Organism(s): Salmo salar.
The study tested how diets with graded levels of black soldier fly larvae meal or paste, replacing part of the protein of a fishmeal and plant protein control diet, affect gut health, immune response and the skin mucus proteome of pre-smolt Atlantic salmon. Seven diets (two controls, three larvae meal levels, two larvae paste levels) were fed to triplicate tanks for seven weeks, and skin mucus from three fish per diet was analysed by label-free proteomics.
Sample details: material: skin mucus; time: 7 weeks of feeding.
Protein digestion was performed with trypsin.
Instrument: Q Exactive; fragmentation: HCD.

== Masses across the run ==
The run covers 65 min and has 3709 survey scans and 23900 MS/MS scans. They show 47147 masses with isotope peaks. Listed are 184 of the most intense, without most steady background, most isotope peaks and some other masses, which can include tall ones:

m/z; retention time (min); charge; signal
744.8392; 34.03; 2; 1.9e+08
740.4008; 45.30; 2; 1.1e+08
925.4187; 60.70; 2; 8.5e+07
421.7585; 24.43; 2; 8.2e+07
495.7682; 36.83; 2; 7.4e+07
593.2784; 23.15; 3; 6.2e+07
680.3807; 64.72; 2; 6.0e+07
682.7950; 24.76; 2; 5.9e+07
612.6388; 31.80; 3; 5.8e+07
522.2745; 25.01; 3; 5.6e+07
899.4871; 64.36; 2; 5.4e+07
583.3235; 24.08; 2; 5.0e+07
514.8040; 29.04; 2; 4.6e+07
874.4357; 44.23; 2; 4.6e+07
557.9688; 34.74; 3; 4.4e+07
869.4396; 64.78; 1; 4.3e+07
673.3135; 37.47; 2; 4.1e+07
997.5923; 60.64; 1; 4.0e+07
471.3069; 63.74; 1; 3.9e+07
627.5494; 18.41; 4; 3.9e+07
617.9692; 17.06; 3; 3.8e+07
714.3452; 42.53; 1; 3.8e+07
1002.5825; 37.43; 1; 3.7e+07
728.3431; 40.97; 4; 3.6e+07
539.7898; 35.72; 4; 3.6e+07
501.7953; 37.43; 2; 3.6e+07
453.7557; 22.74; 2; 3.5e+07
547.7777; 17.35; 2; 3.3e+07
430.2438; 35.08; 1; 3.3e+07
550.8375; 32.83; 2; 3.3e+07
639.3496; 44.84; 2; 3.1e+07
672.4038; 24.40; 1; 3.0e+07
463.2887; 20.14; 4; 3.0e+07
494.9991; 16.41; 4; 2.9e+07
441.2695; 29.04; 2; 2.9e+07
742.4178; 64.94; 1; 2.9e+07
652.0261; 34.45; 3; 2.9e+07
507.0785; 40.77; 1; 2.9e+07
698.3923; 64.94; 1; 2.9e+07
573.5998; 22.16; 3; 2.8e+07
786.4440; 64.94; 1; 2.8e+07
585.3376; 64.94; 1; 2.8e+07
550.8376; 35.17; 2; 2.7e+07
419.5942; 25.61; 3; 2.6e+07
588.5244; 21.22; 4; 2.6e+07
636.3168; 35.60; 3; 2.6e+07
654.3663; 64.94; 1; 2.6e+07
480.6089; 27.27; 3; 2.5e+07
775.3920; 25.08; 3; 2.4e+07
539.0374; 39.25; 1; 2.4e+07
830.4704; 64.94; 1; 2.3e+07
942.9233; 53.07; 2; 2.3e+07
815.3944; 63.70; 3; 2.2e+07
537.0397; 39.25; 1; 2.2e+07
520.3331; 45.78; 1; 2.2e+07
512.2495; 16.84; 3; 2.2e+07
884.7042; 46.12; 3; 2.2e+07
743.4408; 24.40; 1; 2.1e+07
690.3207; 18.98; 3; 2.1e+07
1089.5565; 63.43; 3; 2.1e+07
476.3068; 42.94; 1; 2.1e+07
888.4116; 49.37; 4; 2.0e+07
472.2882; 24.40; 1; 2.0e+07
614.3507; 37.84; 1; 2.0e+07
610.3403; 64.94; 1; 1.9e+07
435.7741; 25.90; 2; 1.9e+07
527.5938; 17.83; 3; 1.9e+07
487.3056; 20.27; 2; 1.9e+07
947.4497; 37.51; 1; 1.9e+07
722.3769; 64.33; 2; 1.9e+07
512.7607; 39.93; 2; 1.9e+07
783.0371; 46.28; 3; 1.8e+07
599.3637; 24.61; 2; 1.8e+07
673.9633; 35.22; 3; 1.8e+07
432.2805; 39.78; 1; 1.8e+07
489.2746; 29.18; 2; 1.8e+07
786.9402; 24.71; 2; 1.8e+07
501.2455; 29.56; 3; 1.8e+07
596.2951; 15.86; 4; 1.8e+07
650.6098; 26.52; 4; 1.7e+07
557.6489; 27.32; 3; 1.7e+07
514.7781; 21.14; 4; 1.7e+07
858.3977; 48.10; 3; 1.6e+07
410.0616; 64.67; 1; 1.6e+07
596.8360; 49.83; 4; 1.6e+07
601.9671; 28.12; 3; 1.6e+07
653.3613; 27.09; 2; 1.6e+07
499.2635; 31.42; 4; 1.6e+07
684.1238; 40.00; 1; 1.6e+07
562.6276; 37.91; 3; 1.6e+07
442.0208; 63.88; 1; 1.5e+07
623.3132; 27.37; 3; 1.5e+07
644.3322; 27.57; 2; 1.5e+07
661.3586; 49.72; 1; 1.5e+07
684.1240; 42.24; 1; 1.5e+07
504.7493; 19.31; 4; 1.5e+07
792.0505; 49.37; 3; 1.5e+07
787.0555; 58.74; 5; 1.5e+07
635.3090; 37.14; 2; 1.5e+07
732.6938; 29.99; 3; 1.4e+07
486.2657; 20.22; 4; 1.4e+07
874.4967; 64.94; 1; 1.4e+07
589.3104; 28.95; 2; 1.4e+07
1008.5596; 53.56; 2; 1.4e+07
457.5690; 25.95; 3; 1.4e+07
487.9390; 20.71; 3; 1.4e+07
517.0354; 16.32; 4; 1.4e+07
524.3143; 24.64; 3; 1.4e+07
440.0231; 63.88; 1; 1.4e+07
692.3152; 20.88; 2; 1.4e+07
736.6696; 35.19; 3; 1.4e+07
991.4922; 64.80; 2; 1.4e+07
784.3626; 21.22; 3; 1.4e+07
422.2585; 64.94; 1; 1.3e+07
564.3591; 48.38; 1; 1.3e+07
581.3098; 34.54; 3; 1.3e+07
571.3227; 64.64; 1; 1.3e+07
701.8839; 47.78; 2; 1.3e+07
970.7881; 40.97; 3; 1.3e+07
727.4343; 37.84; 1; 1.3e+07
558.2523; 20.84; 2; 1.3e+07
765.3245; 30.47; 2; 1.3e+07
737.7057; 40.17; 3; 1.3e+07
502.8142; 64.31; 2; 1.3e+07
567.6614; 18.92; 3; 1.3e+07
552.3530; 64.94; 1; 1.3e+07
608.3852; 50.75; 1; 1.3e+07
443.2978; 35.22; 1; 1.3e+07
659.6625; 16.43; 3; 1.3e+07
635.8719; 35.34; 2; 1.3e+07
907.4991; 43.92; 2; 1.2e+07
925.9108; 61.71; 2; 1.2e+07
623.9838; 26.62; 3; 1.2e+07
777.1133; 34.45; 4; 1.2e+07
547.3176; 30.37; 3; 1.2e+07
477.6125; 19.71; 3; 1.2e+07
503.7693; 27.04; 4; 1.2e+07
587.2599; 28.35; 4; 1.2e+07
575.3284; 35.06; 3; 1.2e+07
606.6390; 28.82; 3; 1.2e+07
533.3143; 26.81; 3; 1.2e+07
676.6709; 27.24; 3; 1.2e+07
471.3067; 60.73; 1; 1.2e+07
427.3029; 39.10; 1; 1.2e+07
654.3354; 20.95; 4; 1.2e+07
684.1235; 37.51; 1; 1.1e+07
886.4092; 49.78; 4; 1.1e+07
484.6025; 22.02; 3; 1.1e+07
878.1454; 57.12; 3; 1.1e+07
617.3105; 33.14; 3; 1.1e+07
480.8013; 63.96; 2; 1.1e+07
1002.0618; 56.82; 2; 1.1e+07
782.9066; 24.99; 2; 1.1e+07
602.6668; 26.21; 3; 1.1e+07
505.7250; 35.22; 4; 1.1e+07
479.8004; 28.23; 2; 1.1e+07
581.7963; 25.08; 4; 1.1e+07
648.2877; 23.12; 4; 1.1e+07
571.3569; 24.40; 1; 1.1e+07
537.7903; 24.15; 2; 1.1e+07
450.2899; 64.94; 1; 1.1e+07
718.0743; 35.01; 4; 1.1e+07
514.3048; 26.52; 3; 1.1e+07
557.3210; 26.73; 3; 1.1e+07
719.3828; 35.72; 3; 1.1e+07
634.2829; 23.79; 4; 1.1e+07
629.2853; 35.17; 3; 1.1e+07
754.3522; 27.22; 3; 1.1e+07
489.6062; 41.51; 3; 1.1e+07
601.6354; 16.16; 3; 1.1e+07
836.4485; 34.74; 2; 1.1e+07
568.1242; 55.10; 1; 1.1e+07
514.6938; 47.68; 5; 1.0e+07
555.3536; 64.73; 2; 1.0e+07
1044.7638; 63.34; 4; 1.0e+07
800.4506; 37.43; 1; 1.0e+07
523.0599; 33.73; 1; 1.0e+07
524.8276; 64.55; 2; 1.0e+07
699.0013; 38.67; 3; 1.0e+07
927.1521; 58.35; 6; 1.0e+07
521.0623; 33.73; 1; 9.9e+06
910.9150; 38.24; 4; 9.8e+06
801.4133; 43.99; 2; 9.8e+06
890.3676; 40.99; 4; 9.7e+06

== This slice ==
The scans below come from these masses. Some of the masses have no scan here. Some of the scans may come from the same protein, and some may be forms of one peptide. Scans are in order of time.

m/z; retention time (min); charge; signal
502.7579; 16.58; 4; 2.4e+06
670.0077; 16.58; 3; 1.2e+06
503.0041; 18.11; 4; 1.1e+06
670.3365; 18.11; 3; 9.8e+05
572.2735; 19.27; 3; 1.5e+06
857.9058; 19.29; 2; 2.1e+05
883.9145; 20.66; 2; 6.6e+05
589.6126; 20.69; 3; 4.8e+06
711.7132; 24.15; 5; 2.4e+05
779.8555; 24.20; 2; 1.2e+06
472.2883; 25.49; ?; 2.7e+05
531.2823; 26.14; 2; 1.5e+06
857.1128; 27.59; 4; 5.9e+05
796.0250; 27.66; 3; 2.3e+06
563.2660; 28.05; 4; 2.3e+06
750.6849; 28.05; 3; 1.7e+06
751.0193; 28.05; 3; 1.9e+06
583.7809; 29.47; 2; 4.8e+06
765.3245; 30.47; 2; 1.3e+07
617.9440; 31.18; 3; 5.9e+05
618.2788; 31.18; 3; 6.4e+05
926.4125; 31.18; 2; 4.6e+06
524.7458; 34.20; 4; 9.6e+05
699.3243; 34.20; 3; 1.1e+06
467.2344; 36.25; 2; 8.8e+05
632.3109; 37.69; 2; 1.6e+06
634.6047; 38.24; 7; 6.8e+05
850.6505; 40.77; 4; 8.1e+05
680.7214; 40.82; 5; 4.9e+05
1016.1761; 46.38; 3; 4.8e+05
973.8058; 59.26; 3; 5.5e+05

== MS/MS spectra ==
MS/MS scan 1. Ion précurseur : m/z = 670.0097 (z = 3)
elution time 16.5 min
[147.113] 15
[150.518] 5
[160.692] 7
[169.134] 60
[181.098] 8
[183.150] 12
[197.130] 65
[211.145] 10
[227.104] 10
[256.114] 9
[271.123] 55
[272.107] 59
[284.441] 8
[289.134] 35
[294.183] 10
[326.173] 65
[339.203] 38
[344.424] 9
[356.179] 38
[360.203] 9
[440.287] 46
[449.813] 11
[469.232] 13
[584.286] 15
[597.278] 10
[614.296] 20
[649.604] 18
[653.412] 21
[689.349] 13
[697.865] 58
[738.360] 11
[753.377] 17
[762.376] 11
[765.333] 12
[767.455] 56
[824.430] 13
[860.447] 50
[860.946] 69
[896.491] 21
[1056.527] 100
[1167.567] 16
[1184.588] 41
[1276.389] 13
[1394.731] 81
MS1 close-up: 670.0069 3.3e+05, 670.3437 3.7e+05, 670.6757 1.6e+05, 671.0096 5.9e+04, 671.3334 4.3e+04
Rank 1: C(cam)KPVEPLQC(cam)ENGRPPVK, 99%
Source protein: Intestinal mucin-like protein (LOC106591145, A0ABM3CIE7)
Annotated peaks: {"147.113": "y1", "440.287": "y4", "653.412": "y6", "767.455": "y7", "896.491": "y8", "1056.527": "y9", "1184.588": "y10", "1394.731": "y12", "697.865": "y12++", "762.376": "y13++", "860.447": "y15++", "289.134": "b2", "614.296": "b5", "356.179": "b6++", "824.430": "b7", "1167.567": "y10-NH3", "584.286": "y10-NH3++", "689.349": "y12-NH3++", "753.377": "y13-H2O++", "271.123": "b2-H2O", "272.107": "b2-NH3", "597.278": "b5-NH3", "169.134": "internal PV-CO", "183.150": "internal PL-CO", "197.130": "internal PV", "211.145": "internal PL", "227.104": "internal EP", "294.183": "internal PPV", "326.173": "internal PVE", "339.203": "internal PLQ", "860.946": "y15++ M+1"}

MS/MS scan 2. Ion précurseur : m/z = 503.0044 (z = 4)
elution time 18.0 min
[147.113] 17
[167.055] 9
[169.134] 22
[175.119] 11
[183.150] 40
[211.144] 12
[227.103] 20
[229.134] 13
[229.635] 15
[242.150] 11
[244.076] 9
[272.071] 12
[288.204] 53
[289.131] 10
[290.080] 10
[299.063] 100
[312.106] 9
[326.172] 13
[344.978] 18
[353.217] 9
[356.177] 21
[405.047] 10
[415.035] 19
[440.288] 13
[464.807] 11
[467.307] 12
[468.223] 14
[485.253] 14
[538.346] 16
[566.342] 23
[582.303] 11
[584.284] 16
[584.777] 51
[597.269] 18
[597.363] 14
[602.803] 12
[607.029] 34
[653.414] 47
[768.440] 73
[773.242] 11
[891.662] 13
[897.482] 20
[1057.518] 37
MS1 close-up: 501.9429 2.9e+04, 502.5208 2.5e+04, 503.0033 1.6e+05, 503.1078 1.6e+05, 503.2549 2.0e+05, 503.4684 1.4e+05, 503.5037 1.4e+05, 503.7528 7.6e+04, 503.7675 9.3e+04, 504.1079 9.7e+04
Relative to scan 1, this peptide measures about 0.98 Da heavier. Shared peaks include scan 1's b2, b6++, y1, y4 and y6. Moved by the same mass: scan 1's y7 to 768.440, y8 to 897.482, y9 to 1057.518.
Rank 1: C(cam)KPVEPLQC(cam)EN(deam)GRPPVK, 99%
Source protein: Intestinal mucin-like protein (LOC106591145, A0ABM3CIE7)
Annotated peaks: {"147.113": "y1", "440.288": "y4", "653.414": "y6", "768.440": "y7", "897.482": "y8", "1057.518": "y9", "289.131": "b2", "485.253": "b4", "356.177": "b6++", "584.284": "y10-H2O++", "584.777": "y10-NH3++", "468.223": "b4-NH3", "597.269": "b5-NH3", "326.172": "internal PVE"}

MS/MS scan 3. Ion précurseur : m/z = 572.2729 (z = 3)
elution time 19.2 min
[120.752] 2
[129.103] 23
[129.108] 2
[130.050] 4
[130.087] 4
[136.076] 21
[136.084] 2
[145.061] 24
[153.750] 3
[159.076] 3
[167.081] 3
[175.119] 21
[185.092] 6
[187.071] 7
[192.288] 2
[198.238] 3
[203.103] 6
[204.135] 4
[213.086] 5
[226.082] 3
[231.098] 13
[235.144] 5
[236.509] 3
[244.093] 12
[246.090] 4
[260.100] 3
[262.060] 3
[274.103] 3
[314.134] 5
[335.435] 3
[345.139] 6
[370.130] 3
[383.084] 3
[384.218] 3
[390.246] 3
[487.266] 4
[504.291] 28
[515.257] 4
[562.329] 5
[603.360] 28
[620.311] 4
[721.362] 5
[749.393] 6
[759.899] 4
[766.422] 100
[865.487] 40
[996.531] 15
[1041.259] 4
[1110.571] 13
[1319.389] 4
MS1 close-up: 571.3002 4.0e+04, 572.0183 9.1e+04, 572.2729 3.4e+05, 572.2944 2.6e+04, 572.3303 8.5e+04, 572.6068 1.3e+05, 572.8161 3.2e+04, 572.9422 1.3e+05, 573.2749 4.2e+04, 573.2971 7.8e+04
Rank 1: SGETTENMVYVNSKR, 99%
Source protein: Intestinal mucin-like protein (LOC106591145, A0ABM3CIE7)
Annotated peaks: {"175.119": "y1", "390.246": "y3", "504.291": "y4", "603.360": "y5", "766.422": "y6", "865.487": "y7", "996.531": "y8", "1110.571": "y9", "620.311": "y10++", "721.362": "y12++", "145.061": "b2", "274.103": "b3", "487.266": "y4-NH3", "749.393": "y6-NH3", "159.076": "internal GE-CO", "185.092": "internal TT-H2O", "187.071": "internal GE", "203.103": "internal TT", "213.086": "internal ET-H2O", "226.082": "internal EN-H2O", "231.098": "internal ET", "244.093": "internal EN", "246.090": "internal NM", "345.139": "internal TEN", "136.076": "imm. Y"}

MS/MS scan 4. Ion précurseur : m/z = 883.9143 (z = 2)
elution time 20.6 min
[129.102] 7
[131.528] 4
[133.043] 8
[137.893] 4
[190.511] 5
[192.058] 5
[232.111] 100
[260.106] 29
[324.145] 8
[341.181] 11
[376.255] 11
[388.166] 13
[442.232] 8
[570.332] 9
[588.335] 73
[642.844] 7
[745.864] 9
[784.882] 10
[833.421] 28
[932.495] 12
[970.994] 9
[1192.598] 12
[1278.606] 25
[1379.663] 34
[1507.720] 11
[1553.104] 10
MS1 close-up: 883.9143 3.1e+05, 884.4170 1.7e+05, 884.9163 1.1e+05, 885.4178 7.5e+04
Rank 1: C(cam)VQTSC(cam)VVNMPDKTK, 99%
Source protein: Intestinal mucin-like protein (LOC106591145, A0ABM3CIE7)
Annotated peaks: {"376.255": "y3", "588.335": "y5", "833.421": "y7", "932.495": "y8", "1278.606": "y11", "1379.663": "y12", "1507.720": "y13", "260.106": "b2", "388.166": "b3", "129.102": "y1-H2O", "570.332": "y5-H2O", "745.864": "y13-NH3++", "133.043": "a1", "232.111": "a2", "341.181": "internal PDK", "442.232": "internal PDKT"}

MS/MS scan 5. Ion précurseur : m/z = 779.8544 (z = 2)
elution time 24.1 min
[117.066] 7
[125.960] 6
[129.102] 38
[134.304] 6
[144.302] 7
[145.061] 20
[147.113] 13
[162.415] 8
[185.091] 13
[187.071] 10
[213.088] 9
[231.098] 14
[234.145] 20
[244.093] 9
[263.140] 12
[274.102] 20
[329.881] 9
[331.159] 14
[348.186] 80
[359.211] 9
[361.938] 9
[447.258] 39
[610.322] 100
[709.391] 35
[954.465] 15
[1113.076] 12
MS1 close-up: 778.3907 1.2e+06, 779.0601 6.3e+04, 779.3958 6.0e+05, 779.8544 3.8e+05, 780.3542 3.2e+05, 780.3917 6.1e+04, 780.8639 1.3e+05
Against scan 3, this peptide measures about 156.10 Da lighter. Shared peaks include scan 3's b2 and b3. Moved by the same mass: scan 3's y3 to 234.145 (y2 here), y4 to 348.186 (y3 here), y5 to 447.258 (y4 here), y6 to 610.322 (y5 here), y7 to 709.391 (y6 here).
Rank 1: SGETTENMVYVNSK, 99%
Source protein: Intestinal mucin-like protein (LOC106591145, A0ABM3CIE7)
Annotated peaks: {"147.113": "y1", "234.145": "y2", "348.186": "y3", "447.258": "y4", "610.322": "y5", "709.391": "y6", "954.465": "y8", "145.061": "b2", "274.102": "b3", "129.102": "y1-H2O", "331.159": "y3-NH3", "117.066": "a2", "187.071": "internal GE", "213.088": "internal ET-H2O", "231.098": "internal ET", "244.093": "internal EN", "263.140": "internal VY"}

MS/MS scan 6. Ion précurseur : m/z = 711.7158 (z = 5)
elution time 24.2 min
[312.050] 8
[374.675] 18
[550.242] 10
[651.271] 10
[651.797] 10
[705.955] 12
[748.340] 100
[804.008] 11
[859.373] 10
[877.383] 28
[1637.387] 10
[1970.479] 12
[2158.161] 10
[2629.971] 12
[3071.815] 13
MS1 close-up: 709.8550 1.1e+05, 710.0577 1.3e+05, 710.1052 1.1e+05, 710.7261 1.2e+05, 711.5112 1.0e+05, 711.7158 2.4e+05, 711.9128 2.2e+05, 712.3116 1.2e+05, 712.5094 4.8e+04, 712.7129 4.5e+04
Rank 1: KSTDGEC(cam)EHTC(cam)PATKVYMPC(cam)GPAVEPTC(cam)NTR via the M+1 peak, 60%
Source protein: Intestinal mucin-like protein (LOC106591145, A0ABM3CIE7), if the peptide is right
Annotated peaks: {"550.242": "y4", "748.340": "y6", "374.675": "y6++", "877.383": "y7", "804.008": "b21+++", "859.373": "y7-H2O"}

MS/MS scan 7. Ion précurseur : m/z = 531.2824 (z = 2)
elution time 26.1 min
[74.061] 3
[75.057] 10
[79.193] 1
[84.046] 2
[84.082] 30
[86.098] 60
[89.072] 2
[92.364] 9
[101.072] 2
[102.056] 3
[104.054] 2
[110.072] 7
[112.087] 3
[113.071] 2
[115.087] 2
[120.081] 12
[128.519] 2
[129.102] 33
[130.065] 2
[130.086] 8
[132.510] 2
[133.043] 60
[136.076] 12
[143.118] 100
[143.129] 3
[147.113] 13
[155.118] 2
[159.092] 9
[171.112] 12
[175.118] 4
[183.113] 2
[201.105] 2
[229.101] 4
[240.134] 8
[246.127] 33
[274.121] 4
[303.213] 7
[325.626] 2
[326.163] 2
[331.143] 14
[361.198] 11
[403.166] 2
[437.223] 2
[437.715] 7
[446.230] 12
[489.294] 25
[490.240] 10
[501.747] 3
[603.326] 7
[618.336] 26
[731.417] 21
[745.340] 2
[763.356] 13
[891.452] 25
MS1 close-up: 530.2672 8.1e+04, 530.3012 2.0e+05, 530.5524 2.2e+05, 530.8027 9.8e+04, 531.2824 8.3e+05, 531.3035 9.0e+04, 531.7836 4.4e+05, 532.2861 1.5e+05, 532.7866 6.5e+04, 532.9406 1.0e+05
Rank 1: GIC(cam)IEWRK, 99%
Source protein: Intestinal mucin-like protein (LOC106591145, A0ABM3CIE7)
Annotated peaks: {"147.113": "y1", "303.213": "y2", "489.294": "y3", "618.336": "y4", "731.417": "y5", "891.452": "y6", "446.230": "y6++", "171.112": "b2", "331.143": "b3", "129.102": "y1-H2O", "130.086": "y1-NH3", "437.223": "y6-H2O++", "437.715": "y6-NH3++", "143.118": "a2", "246.127": "internal IC(cam)-CO", "274.121": "internal IC(cam)", "403.166": "internal C(cam)IE", "84.046": "imm. E-H2O", "84.082": "imm. K-NH3", "86.098": "imm. L/I", "102.056": "imm. E", "112.087": "imm. R-NH3", "133.043": "imm. C(cam)", "159.092": "imm. W"}

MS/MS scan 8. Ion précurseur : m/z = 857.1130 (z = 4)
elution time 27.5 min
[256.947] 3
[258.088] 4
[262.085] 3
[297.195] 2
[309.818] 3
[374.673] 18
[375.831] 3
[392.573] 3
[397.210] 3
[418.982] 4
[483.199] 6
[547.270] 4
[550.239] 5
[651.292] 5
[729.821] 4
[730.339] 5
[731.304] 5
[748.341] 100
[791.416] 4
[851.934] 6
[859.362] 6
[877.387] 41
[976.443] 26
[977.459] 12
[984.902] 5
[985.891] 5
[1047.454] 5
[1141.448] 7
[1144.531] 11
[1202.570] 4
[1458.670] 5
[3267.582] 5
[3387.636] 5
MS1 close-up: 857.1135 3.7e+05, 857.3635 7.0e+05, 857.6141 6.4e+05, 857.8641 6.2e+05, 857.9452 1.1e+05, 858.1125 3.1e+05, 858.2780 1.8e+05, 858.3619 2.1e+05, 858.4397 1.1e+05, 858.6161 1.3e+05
Rank 1: STDGEC(cam)EHTC(cam)PATKVYMPC(cam)GPAVEPTC(cam)NTR, 60%
Source protein: Intestinal mucin-like protein (LOC106591145, A0ABM3CIE7), if the peptide is right
Annotated peaks: {"550.239": "y4", "651.292": "y5", "748.341": "y6", "374.673": "y6++", "877.387": "y7", "976.443": "y8", "1144.531": "y10", "1458.670": "y13", "729.821": "y13++", "1141.448": "b20++", "730.339": "y6-H2O", "731.304": "y6-NH3", "859.362": "y7-H2O", "258.088": "internal C(cam)P", "262.085": "internal TC(cam)", "397.210": "internal PAVE", "483.199": "internal PC(cam)GPA"}

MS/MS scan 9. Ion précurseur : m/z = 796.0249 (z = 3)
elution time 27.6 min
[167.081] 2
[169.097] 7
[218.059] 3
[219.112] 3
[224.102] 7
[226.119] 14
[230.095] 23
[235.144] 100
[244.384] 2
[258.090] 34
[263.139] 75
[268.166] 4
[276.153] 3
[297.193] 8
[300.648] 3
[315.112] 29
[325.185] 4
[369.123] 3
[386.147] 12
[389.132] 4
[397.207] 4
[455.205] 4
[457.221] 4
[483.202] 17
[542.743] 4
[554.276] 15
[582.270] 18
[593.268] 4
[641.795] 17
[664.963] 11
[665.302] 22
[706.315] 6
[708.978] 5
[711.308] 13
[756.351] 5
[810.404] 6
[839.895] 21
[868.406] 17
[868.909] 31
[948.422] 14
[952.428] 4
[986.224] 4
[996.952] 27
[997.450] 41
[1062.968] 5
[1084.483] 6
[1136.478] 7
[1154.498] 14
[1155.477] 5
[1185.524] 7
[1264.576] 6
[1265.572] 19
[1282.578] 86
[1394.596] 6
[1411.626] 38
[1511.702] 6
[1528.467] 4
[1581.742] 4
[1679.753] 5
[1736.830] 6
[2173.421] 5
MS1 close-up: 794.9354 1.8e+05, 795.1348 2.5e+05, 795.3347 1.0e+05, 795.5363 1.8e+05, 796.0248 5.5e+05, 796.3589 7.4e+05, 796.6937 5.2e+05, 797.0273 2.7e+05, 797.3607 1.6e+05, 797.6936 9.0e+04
Rank 1: VYMPC(cam)GPAVEPTC(cam)NTRYNEK, 99%
Source protein: Intestinal mucin-like protein (LOC106591145, A0ABM3CIE7)
Annotated peaks: {"276.153": "y2", "810.404": "y6", "1084.483": "y8", "542.743": "y8++", "1185.524": "y9", "593.268": "y9++", "1282.578": "y10", "641.795": "y10++", "1411.626": "y11", "706.315": "y11++", "1581.742": "y13", "839.895": "y14++", "868.406": "y15++", "948.422": "y16++", "996.952": "y17++", "664.963": "y17+++", "263.139": "b2", "1264.576": "y10-H2O", "1394.596": "y11-NH3", "235.144": "a2", "169.097": "internal PA", "218.059": "internal C(cam)G", "226.119": "internal GPA", "230.095": "internal PC(cam)-CO", "258.090": "internal PC(cam)", "268.166": "internal PAV", "315.112": "internal PC(cam)G", "325.185": "internal GPAV", "386.147": "internal C(cam)GPA", "389.132": "internal MPC(cam)", "397.207": "internal PAVE", "483.202": "internal PC(cam)GPA", "582.270": "internal PC(cam)GPAV", "665.302": "y17+++ M+1", "868.909": "y15++ M+1", "997.450": "y17++ M+1"}

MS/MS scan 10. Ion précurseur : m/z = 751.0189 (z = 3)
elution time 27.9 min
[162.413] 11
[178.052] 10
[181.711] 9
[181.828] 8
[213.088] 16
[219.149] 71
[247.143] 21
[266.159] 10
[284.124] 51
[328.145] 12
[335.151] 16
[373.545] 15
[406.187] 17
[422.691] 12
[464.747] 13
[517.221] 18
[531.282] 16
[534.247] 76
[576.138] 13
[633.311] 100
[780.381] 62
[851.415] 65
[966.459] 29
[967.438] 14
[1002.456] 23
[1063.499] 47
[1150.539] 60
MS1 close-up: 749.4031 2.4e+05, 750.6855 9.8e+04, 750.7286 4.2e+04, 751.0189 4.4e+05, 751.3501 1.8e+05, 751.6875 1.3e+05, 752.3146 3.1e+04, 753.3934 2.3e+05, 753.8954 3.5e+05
Rank 1: VFEEC(cam)HKAVSPDAFVQAC(cam)R via the M+1 peak, 99%
Source protein: Intestinal mucin-like protein (LOC106591145, A0ABM3CIE7)
Annotated peaks: {"335.151": "y2", "406.187": "y3", "534.247": "y4", "633.311": "y5", "780.381": "y6", "851.415": "y7", "966.459": "y8", "1063.499": "y9", "1150.539": "y10", "1002.456": "y17++", "247.143": "b2", "517.221": "y4-NH3", "219.149": "a2", "213.088": "internal PD", "266.159": "internal HK", "284.124": "internal PDA"}

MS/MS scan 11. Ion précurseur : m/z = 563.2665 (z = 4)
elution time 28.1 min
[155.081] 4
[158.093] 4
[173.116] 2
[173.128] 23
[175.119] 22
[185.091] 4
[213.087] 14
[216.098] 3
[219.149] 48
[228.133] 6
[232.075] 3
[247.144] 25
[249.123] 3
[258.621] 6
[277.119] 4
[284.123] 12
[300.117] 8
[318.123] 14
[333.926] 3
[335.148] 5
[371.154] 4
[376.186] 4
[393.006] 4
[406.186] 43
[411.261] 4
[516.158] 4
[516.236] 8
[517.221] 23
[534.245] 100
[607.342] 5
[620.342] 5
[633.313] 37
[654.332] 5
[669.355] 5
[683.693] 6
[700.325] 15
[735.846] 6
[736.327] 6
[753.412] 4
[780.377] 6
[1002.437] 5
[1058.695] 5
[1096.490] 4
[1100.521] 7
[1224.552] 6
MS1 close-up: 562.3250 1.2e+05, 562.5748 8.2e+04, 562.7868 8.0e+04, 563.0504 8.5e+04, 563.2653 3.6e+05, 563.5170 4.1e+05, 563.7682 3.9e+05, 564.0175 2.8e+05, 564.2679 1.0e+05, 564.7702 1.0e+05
Rank 1: VFEEC(cam)HKAVSPDAFVQAC(cam)R, 99%
Source protein: Intestinal mucin-like protein (LOC106591145, A0ABM3CIE7)
Annotated peaks: {"175.119": "y1", "335.148": "y2", "406.186": "y3", "534.245": "y4", "633.313": "y5", "780.377": "y6", "247.144": "b2", "376.186": "b3", "1100.521": "b9", "700.325": "b12++", "735.846": "b13++", "158.093": "y1-NH3", "318.123": "y2-NH3", "516.236": "y4-H2O", "517.221": "y4-NH3", "219.149": "a2", "185.091": "internal SP", "213.087": "internal PD", "228.133": "internal VQ", "232.075": "internal AC(cam)", "249.123": "internal FE-CO", "277.119": "internal FE", "284.123": "internal PDA", "300.117": "internal SPD", "371.154": "internal SPDA"}

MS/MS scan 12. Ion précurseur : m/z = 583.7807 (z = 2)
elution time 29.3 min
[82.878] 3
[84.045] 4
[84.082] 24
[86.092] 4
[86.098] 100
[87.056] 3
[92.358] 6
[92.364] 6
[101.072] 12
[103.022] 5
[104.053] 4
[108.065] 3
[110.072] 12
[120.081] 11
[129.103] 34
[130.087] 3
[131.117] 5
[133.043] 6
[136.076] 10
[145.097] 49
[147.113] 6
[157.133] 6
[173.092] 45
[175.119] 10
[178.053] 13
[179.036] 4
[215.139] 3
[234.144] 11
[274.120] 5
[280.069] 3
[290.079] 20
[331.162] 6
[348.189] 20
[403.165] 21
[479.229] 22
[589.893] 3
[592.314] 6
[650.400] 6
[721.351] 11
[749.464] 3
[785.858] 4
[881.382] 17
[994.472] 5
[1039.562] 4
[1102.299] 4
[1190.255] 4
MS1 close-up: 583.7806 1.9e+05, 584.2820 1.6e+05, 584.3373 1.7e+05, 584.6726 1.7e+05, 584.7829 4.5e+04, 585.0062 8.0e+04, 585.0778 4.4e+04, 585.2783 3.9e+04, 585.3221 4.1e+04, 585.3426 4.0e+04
Rank 1: TAIC(cam)EIMNSK, 99%
Source protein: Intestinal mucin-like protein (LOC106591145, A0ABM3CIE7)
Annotated peaks: {"147.113": "y1", "234.144": "y2", "348.189": "y3", "479.229": "y4", "592.314": "y5", "721.351": "y6", "881.382": "y7", "994.472": "y8", "173.092": "b2", "129.103": "y1-H2O", "130.087": "y1-NH3", "331.162": "y3-NH3", "145.097": "a2", "274.120": "internal IC(cam)", "290.079": "internal C(cam)E", "403.165": "internal IC(cam)E", "84.045": "imm. E-H2O", "84.082": "imm. K-NH3", "86.098": "imm. L/I", "87.056": "imm. N", "104.053": "imm. M", "133.043": "imm. C(cam)"}

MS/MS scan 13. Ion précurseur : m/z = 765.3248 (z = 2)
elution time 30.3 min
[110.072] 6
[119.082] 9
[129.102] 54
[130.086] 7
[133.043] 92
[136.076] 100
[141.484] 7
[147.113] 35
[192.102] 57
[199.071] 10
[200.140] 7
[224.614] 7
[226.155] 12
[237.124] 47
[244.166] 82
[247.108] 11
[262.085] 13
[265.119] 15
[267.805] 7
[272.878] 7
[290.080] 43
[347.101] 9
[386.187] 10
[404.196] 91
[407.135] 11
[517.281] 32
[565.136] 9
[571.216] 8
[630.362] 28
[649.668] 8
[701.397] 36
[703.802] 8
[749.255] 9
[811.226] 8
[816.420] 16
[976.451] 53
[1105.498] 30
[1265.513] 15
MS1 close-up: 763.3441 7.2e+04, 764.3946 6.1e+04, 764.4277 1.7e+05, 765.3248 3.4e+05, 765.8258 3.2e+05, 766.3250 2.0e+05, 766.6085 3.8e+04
Rank 1: YTC(cam)EC(cam)DALLC(cam)PK, 99%
Source protein: Intestinal mucin-like protein (LOC106591145, A0ABM3CIE7)
Annotated peaks: {"147.113": "y1", "244.166": "y2", "404.196": "y3", "517.281": "y4", "630.362": "y5", "701.397": "y6", "816.420": "y7", "976.451": "y8", "1105.498": "y9", "1265.513": "y10", "265.119": "b2", "129.102": "y1-H2O", "130.086": "y1-NH3", "226.155": "y2-H2O", "386.187": "y3-H2O", "247.108": "b2-H2O", "407.135": "b3-H2O", "811.226": "b6-H2O", "237.124": "a2", "262.085": "internal TC(cam)", "290.080": "internal C(cam)E", "347.101": "internal C(cam)DA", "565.136": "internal C(cam)EC(cam)D", "133.043": "imm. C(cam)", "136.076": "imm. Y"}

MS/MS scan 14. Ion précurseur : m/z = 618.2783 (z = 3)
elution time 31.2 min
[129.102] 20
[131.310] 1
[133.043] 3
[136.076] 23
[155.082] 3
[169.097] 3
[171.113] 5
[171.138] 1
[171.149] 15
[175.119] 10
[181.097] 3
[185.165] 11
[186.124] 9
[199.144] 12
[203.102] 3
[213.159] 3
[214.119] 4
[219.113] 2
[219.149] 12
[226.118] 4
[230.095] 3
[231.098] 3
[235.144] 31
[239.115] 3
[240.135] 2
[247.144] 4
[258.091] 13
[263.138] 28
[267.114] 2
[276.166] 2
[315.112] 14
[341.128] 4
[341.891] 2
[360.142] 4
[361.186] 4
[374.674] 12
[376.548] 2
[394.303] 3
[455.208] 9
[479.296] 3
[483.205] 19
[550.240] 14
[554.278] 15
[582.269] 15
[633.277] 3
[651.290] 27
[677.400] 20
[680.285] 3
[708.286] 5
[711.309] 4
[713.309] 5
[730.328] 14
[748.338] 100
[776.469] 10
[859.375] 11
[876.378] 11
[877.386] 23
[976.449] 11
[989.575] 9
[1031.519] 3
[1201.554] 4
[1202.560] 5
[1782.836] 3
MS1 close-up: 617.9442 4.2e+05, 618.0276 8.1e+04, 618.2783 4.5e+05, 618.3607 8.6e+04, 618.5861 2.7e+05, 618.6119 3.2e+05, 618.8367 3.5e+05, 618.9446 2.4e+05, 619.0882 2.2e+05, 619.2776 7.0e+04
Rank 1: VYMPC(cam)GPAVEPTC(cam)NTR via the M+1 peak, 99%
Source protein: Intestinal mucin-like protein (LOC106591145, A0ABM3CIE7)
Annotated peaks: {"175.119": "y1", "276.166": "y2", "550.240": "y4", "651.290": "y5", "748.338": "y6", "374.674": "y6++", "877.386": "y7", "976.449": "y8", "263.138": "b2", "708.286": "b6", "876.378": "b8", "1201.554": "b11", "267.114": "y4-NH3++", "633.277": "y5-H2O", "730.328": "y6-H2O", "859.375": "y7-H2O", "235.144": "a2", "680.285": "a6", "155.082": "internal GP", "169.097": "internal PA", "171.113": "internal AV", "226.118": "internal GPA", "230.095": "internal PC(cam)-CO", "258.091": "internal PC(cam)", "315.112": "internal PC(cam)G", "483.205": "internal PC(cam)GPA", "582.269": "internal PC(cam)GPAV", "133.043": "imm. C(cam)", "136.076": "imm. Y", "1202.560": "b11 M+1"}

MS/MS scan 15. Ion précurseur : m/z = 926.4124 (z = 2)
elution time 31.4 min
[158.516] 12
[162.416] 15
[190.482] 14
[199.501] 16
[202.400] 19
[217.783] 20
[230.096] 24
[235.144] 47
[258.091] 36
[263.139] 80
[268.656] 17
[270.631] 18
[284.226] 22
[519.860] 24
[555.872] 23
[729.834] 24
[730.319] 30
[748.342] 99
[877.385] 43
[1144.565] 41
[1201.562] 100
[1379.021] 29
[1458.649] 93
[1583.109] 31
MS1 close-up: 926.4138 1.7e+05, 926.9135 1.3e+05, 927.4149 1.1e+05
Against scan 9, this peptide measures about 534.24 Da lighter. Shared peaks include scan 9's b2. Shifted by that mass, divided by the ion's charge: that scan's y10 to 748.342 (y6 here), y11 to 877.385 (y7 here), y17++ to 729.834 (y13++ here).
Rank 1: VYMPC(cam)GPAVEPTC(cam)NTR, 90%
Source protein: Intestinal mucin-like protein (LOC106591145, A0ABM3CIE7)
Annotated peaks: {"748.342": "y6", "877.385": "y7", "1458.649": "y13", "729.834": "y13++", "263.139": "b2", "235.144": "a2", "230.096": "internal PC(cam)-CO", "258.091": "internal PC(cam)"}

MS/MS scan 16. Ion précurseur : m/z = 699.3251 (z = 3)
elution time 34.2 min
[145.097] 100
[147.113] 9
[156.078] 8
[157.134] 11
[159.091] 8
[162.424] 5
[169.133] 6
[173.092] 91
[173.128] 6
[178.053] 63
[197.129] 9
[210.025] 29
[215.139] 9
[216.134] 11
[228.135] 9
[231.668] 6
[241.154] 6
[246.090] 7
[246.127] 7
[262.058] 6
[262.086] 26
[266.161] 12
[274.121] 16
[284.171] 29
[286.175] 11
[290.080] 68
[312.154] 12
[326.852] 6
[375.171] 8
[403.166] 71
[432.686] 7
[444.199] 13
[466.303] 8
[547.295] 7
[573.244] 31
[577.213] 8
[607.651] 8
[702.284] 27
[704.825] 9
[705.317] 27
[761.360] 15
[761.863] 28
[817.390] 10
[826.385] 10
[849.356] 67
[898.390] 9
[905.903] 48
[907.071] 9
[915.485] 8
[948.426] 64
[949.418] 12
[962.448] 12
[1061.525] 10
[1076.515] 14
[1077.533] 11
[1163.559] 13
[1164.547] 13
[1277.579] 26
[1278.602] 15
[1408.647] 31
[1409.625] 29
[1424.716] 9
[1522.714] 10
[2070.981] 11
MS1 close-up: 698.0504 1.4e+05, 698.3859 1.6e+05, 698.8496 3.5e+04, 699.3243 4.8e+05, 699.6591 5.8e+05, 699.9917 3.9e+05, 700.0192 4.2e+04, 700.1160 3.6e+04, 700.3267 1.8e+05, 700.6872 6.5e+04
Against scan 12, the neutral mass is about 929.41 Da heavier. The peaks in common include scan 12's b2 and y1. Shifted by that mass: that scan's y2 to 1163.559 (y9 here), y3 to 1277.579 (y10 here), y4 to 1408.647 (y11 here).
Rank 1: TAIC(cam)EIMNSKVFEEC(cam)HK, 99%
Source protein: Intestinal mucin-like protein (LOC106591145, A0ABM3CIE7)
Annotated peaks: {"147.113": "y1", "284.171": "y2", "444.199": "y3", "573.244": "y4", "702.284": "y5", "849.356": "y6", "948.426": "y7", "1076.515": "y8", "1163.559": "y9", "1277.579": "y10", "1408.647": "y11", "704.825": "y11++", "761.360": "y12++", "905.903": "y14++", "962.448": "y15++", "173.092": "b2", "286.175": "b3", "266.161": "y2-H2O", "898.390": "b15-NH3++", "145.097": "a2", "216.134": "internal SK", "246.090": "internal MN", "246.127": "internal IC(cam)-CO", "262.086": "internal C(cam)E-CO", "274.121": "internal IC(cam)", "290.080": "internal C(cam)E", "403.166": "internal IC(cam)E", "761.863": "y12++ M+1"}

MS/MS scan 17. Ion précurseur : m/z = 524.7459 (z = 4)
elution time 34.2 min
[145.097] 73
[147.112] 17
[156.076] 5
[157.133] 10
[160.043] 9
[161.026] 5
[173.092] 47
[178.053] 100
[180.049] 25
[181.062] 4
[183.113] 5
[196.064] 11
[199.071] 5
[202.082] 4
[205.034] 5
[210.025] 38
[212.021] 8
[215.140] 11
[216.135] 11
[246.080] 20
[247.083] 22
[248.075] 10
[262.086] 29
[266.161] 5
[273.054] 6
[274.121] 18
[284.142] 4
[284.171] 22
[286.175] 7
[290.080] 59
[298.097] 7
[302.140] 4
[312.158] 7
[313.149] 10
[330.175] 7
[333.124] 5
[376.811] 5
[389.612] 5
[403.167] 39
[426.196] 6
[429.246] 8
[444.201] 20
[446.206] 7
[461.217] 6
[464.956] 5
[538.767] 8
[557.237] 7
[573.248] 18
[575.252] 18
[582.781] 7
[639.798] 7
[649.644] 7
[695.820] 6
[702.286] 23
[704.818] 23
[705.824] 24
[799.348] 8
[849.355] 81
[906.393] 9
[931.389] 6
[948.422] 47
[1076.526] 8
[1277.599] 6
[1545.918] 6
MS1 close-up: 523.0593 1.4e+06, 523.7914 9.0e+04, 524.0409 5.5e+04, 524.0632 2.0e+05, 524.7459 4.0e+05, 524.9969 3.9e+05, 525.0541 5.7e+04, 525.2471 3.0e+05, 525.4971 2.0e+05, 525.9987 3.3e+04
The same neutral mass as scan 16, in a different charge state and at about the same time. Shared peaks include scan 16's y3, y4, y5, y6, y7, y8, y10 and y11++.
Rank 1: TAIC(cam)EIMNSKVFEEC(cam)HK, 99%
Source protein: Intestinal mucin-like protein (LOC106591145, A0ABM3CIE7)
Annotated peaks: {"147.112": "y1", "284.171": "y2", "444.201": "y3", "573.248": "y4", "702.286": "y5", "849.355": "y6", "948.422": "y7", "1076.526": "y8", "538.767": "y8++", "1277.599": "y10", "704.818": "y11++", "173.092": "b2", "286.175": "b3", "446.206": "b4", "575.252": "b5", "266.161": "y2-H2O", "931.389": "y7-NH3", "695.820": "y11-H2O++", "557.237": "b5-H2O", "145.097": "a2", "202.082": "internal NS", "216.135": "internal SK", "262.086": "internal C(cam)E-CO", "274.121": "internal IC(cam)", "290.080": "internal C(cam)E", "298.097": "internal C(cam)H", "330.175": "internal NSK", "333.124": "internal MNS", "403.167": "internal IC(cam)E", "429.246": "internal NSKV", "461.217": "internal MNSK"}

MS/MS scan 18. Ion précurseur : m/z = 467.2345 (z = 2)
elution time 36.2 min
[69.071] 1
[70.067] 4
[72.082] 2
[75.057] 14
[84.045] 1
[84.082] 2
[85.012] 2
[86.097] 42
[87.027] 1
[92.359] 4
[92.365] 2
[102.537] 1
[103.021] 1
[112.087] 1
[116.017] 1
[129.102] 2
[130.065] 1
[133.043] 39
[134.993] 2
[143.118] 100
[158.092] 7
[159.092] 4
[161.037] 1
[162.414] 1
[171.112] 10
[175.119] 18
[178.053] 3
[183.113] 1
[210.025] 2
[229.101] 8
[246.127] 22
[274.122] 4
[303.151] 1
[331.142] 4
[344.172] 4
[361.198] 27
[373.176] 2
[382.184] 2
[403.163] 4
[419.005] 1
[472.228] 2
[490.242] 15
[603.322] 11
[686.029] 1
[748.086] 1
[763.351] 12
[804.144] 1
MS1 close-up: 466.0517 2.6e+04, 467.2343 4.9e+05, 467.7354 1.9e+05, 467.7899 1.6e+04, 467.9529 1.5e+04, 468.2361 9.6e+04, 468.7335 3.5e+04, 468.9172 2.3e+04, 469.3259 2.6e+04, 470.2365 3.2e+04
Relative to scan 7, the neutral mass is about 128.10 Da lighter. Recurring here: that scan's b2 and b3. Moved by the same mass: that scan's y2 to 175.119 (y1 here), y3 to 361.198 (y2 here), y4 to 490.242 (y3 here), y5 to 603.322 (y4 here), y6 to 763.351 (y5 here).
Rank 1: GIC(cam)IEWR, 98%
Source protein: Intestinal mucin-like protein (LOC106591145, A0ABM3CIE7)
Annotated peaks: {"175.119": "y1", "361.198": "y2", "490.242": "y3", "603.322": "y4", "763.351": "y5", "382.184": "y5++", "171.112": "b2", "331.142": "b3", "158.092": "y1-NH3", "344.172": "y2-NH3", "472.228": "y3-H2O", "373.176": "y5-H2O++", "143.118": "a2", "303.151": "a3", "246.127": "internal IC(cam)-CO", "274.122": "internal IC(cam)", "403.163": "internal C(cam)IE", "84.045": "imm. E-H2O", "86.097": "imm. L/I", "112.087": "imm. R-NH3", "133.043": "imm. C(cam)", "159.092": "imm. W"}

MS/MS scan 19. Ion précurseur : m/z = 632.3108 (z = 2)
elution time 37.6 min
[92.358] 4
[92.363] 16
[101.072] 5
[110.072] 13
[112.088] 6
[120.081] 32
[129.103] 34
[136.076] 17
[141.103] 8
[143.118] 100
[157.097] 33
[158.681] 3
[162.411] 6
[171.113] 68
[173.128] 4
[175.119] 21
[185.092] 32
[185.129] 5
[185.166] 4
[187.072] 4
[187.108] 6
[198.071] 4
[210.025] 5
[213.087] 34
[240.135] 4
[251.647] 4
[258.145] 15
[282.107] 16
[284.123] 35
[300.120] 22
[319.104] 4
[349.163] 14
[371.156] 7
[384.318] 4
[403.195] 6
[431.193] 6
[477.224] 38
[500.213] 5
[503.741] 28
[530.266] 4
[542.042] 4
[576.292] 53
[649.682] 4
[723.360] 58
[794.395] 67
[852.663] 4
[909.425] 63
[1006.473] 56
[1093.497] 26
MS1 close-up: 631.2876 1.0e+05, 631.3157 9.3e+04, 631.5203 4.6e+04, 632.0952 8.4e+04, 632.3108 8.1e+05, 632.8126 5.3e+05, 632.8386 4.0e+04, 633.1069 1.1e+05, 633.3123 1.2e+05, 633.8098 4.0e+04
Rank 1: AVSPDAFVQACR, 99%
Source protein: Intestinal mucin-like protein (LOC106591145, A0ABM3CIE7)
Annotated peaks: {"175.119": "y1", "349.163": "y3", "477.224": "y4", "576.292": "y5", "723.360": "y6", "794.395": "y7", "909.425": "y8", "1006.473": "y9", "503.741": "y9++", "1093.497": "y10", "171.113": "b2", "258.145": "b3", "240.135": "b3-H2O", "143.118": "a2", "157.097": "internal SP-CO", "185.092": "internal SP", "187.072": "internal DA", "187.108": "internal VS", "213.087": "internal PD", "282.107": "internal SPD-H2O", "284.123": "internal PDA", "300.120": "internal SPD", "371.156": "internal SPDA", "431.193": "internal PDAF", "101.072": "imm. Q", "112.088": "imm. R-NH3", "120.081": "imm. F"}

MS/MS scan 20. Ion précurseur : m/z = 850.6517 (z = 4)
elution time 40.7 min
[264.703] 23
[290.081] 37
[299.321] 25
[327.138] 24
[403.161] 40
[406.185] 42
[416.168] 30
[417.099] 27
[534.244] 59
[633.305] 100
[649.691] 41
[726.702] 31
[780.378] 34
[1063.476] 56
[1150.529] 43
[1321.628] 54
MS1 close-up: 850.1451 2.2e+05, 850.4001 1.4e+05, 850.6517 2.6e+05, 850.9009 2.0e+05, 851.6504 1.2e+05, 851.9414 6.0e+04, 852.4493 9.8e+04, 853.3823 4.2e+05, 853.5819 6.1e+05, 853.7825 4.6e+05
Rank 1: TAIC(cam)EIMNSKVFEEC(cam)HKAVSPDAFVQAC(cam)R via the M+2 peak, 60%
Source protein: Intestinal mucin-like protein (LOC106591145, A0ABM3CIE7), if the peptide is right
Annotated peaks: {"406.185": "y3", "534.244": "y4", "633.305": "y5", "780.378": "y6", "1150.529": "y10", "290.081": "internal C(cam)E", "403.161": "internal IC(cam)E"}

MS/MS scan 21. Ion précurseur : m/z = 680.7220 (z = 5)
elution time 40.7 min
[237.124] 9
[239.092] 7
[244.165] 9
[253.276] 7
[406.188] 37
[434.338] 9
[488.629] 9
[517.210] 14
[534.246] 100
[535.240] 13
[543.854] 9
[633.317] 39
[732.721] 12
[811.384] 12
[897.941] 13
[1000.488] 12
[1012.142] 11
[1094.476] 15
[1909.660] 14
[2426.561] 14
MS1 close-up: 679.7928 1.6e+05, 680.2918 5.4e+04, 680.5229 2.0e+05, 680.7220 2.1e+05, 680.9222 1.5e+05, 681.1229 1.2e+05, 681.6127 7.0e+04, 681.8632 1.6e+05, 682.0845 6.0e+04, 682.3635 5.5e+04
Rank 1: TAIC(cam)EIMNSKVFEEC(cam)HKAVSPDAFVQAC(cam)R via the M+2 peak, 60%
Source protein: Intestinal mucin-like protein (LOC106591145, A0ABM3CIE7), if the peptide is right
Annotated peaks: {"406.188": "y3", "534.246": "y4", "633.317": "y5", "811.384": "b21+++", "517.210": "y4-NH3"}

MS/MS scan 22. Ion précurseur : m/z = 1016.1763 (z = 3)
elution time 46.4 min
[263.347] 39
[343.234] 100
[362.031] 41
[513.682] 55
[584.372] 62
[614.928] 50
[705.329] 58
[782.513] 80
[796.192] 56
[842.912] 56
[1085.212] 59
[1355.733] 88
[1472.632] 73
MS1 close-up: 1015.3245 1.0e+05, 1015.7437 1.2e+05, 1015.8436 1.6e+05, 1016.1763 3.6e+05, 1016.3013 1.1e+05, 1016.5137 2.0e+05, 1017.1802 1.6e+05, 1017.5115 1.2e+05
Rank 1: KNGESWQLNSC(cam)TTAIC(cam)QDGIVVQLPVK via the M+1 peak, 55%
Source protein: Intestinal mucin-like protein (LOC106591145, A0ABM3CIE7), if the peptide is right
Annotated peaks: {"343.234": "y3", "584.372": "y5", "782.513": "y7", "1355.733": "y12"}

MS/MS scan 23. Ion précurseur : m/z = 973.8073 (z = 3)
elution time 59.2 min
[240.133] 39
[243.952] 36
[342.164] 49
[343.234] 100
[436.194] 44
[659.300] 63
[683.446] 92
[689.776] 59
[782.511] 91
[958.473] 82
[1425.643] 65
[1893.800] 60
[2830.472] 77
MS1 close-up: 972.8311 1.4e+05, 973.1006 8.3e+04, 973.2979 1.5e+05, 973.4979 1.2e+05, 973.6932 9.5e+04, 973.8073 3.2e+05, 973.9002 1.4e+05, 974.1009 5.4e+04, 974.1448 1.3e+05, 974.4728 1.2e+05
Rank 1: N(deam)GESWQLNSC(cam)TTAIC(cam)QDGIVVQLPVK via the M+1 peak, 40%; else NGESWQLN(deam)SC(cam)TTAIC(cam)QDGIVVQLPVK via the M+1 peak, 10%; else NGESWQLNSC(cam)TTAIC(cam)Q(deam)DGIVVQLPVK via the M+1 peak, 5%
Source protein: Intestinal mucin-like protein (LOC106591145, A0ABM3CIE7), if the peptide is right
Annotated peaks for the leading candidate: {"343.234": "y3", "683.446": "y6", "782.511": "y7"}

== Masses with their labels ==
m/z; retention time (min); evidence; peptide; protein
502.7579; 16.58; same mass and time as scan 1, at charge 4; C(cam)KPVEPLQC(cam)ENGRPPVK; Intestinal mucin-like protein (A0ABM3CIE7)
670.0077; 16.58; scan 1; C(cam)KPVEPLQC(cam)ENGRPPVK; Intestinal mucin-like protein (A0ABM3CIE7)
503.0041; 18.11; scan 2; C(cam)KPVEPLQC(cam)EN(deam)GRPPVK; Intestinal mucin-like protein (A0ABM3CIE7)
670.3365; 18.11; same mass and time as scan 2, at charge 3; C(cam)KPVEPLQC(cam)EN(deam)GRPPVK; Intestinal mucin-like protein (A0ABM3CIE7)
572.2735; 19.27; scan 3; SGETTENMVYVNSKR; Intestinal mucin-like protein (A0ABM3CIE7)
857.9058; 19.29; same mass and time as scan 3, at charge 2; SGETTENMVYVNSKR; Intestinal mucin-like protein (A0ABM3CIE7)
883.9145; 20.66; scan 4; C(cam)VQTSC(cam)VVNMPDKTK; Intestinal mucin-like protein (A0ABM3CIE7)
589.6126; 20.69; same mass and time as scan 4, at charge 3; C(cam)VQTSC(cam)VVNMPDKTK; Intestinal mucin-like protein (A0ABM3CIE7)
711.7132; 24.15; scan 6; KSTDGEC(cam)EHTC(cam)PATKVYMPC(cam)GPAVEPTC(cam)NTR via the M+1 peak (uncertain); Intestinal mucin-like protein (A0ABM3CIE7), if the peptide is right
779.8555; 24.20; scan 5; SGETTENMVYVNSK; Intestinal mucin-like protein (A0ABM3CIE7)
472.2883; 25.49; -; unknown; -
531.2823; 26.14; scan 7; GIC(cam)IEWRK; Intestinal mucin-like protein (A0ABM3CIE7)
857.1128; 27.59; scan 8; STDGEC(cam)EHTC(cam)PATKVYMPC(cam)GPAVEPTC(cam)NTR (uncertain); Intestinal mucin-like protein (A0ABM3CIE7), if the peptide is right
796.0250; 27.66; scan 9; VYMPC(cam)GPAVEPTC(cam)NTRYNEK; Intestinal mucin-like protein (A0ABM3CIE7)
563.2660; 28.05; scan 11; VFEEC(cam)HKAVSPDAFVQAC(cam)R; Intestinal mucin-like protein (A0ABM3CIE7)
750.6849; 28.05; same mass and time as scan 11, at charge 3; VFEEC(cam)HKAVSPDAFVQAC(cam)R; Intestinal mucin-like protein (A0ABM3CIE7)
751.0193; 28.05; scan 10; VFEEC(cam)HKAVSPDAFVQAC(cam)R via the M+1 peak; Intestinal mucin-like protein (A0ABM3CIE7)
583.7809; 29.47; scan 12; TAIC(cam)EIMNSK; Intestinal mucin-like protein (A0ABM3CIE7)
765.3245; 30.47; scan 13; YTC(cam)EC(cam)DALLC(cam)PK; Intestinal mucin-like protein (A0ABM3CIE7)
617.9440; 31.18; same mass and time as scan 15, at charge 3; VYMPC(cam)GPAVEPTC(cam)NTR; Intestinal mucin-like protein (A0ABM3CIE7)
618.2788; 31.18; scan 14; VYMPC(cam)GPAVEPTC(cam)NTR via the M+1 peak; Intestinal mucin-like protein (A0ABM3CIE7)
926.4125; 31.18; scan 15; VYMPC(cam)GPAVEPTC(cam)NTR; Intestinal mucin-like protein (A0ABM3CIE7)
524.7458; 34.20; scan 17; TAIC(cam)EIMNSKVFEEC(cam)HK; Intestinal mucin-like protein (A0ABM3CIE7)
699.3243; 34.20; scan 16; TAIC(cam)EIMNSKVFEEC(cam)HK; Intestinal mucin-like protein (A0ABM3CIE7)
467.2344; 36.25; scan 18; GIC(cam)IEWR; Intestinal mucin-like protein (A0ABM3CIE7)
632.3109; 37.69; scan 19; AVSPDAFVQACR; Intestinal mucin-like protein (A0ABM3CIE7)
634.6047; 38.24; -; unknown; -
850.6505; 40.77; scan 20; TAIC(cam)EIMNSKVFEEC(cam)HKAVSPDAFVQAC(cam)R via the M+2 peak (uncertain); Intestinal mucin-like protein (A0ABM3CIE7), if the peptide is right
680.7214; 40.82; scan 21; TAIC(cam)EIMNSKVFEEC(cam)HKAVSPDAFVQAC(cam)R via the M+2 peak (uncertain); Intestinal mucin-like protein (A0ABM3CIE7), if the peptide is right
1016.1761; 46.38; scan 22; KNGESWQLNSC(cam)TTAIC(cam)QDGIVVQLPVK via the M+1 peak (uncertain); Intestinal mucin-like protein (A0ABM3CIE7), if the peptide is right
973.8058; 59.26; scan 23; N(deam)GESWQLNSC(cam)TTAIC(cam)QDGIVVQLPVK via the M+1 peak (only a guess); Intestinal mucin-like protein (A0ABM3CIE7), if the peptide is right

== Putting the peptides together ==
- Scans 1, 2, 3, 4, 5, 7, 9, 10, 11, 12, 13, 14, 15, 16, 17, 18 and 19: 13 peptides of Intestinal mucin-like protein (LOC106591145, A0ABM3CIE7). These scans cover residues 279-295, 385-399, 506-534, 559-566, 581-600, 701-712 and 808-822 of its 994 residues. Scans 6, 8, 20, 21, 22 and 23 may belong here too.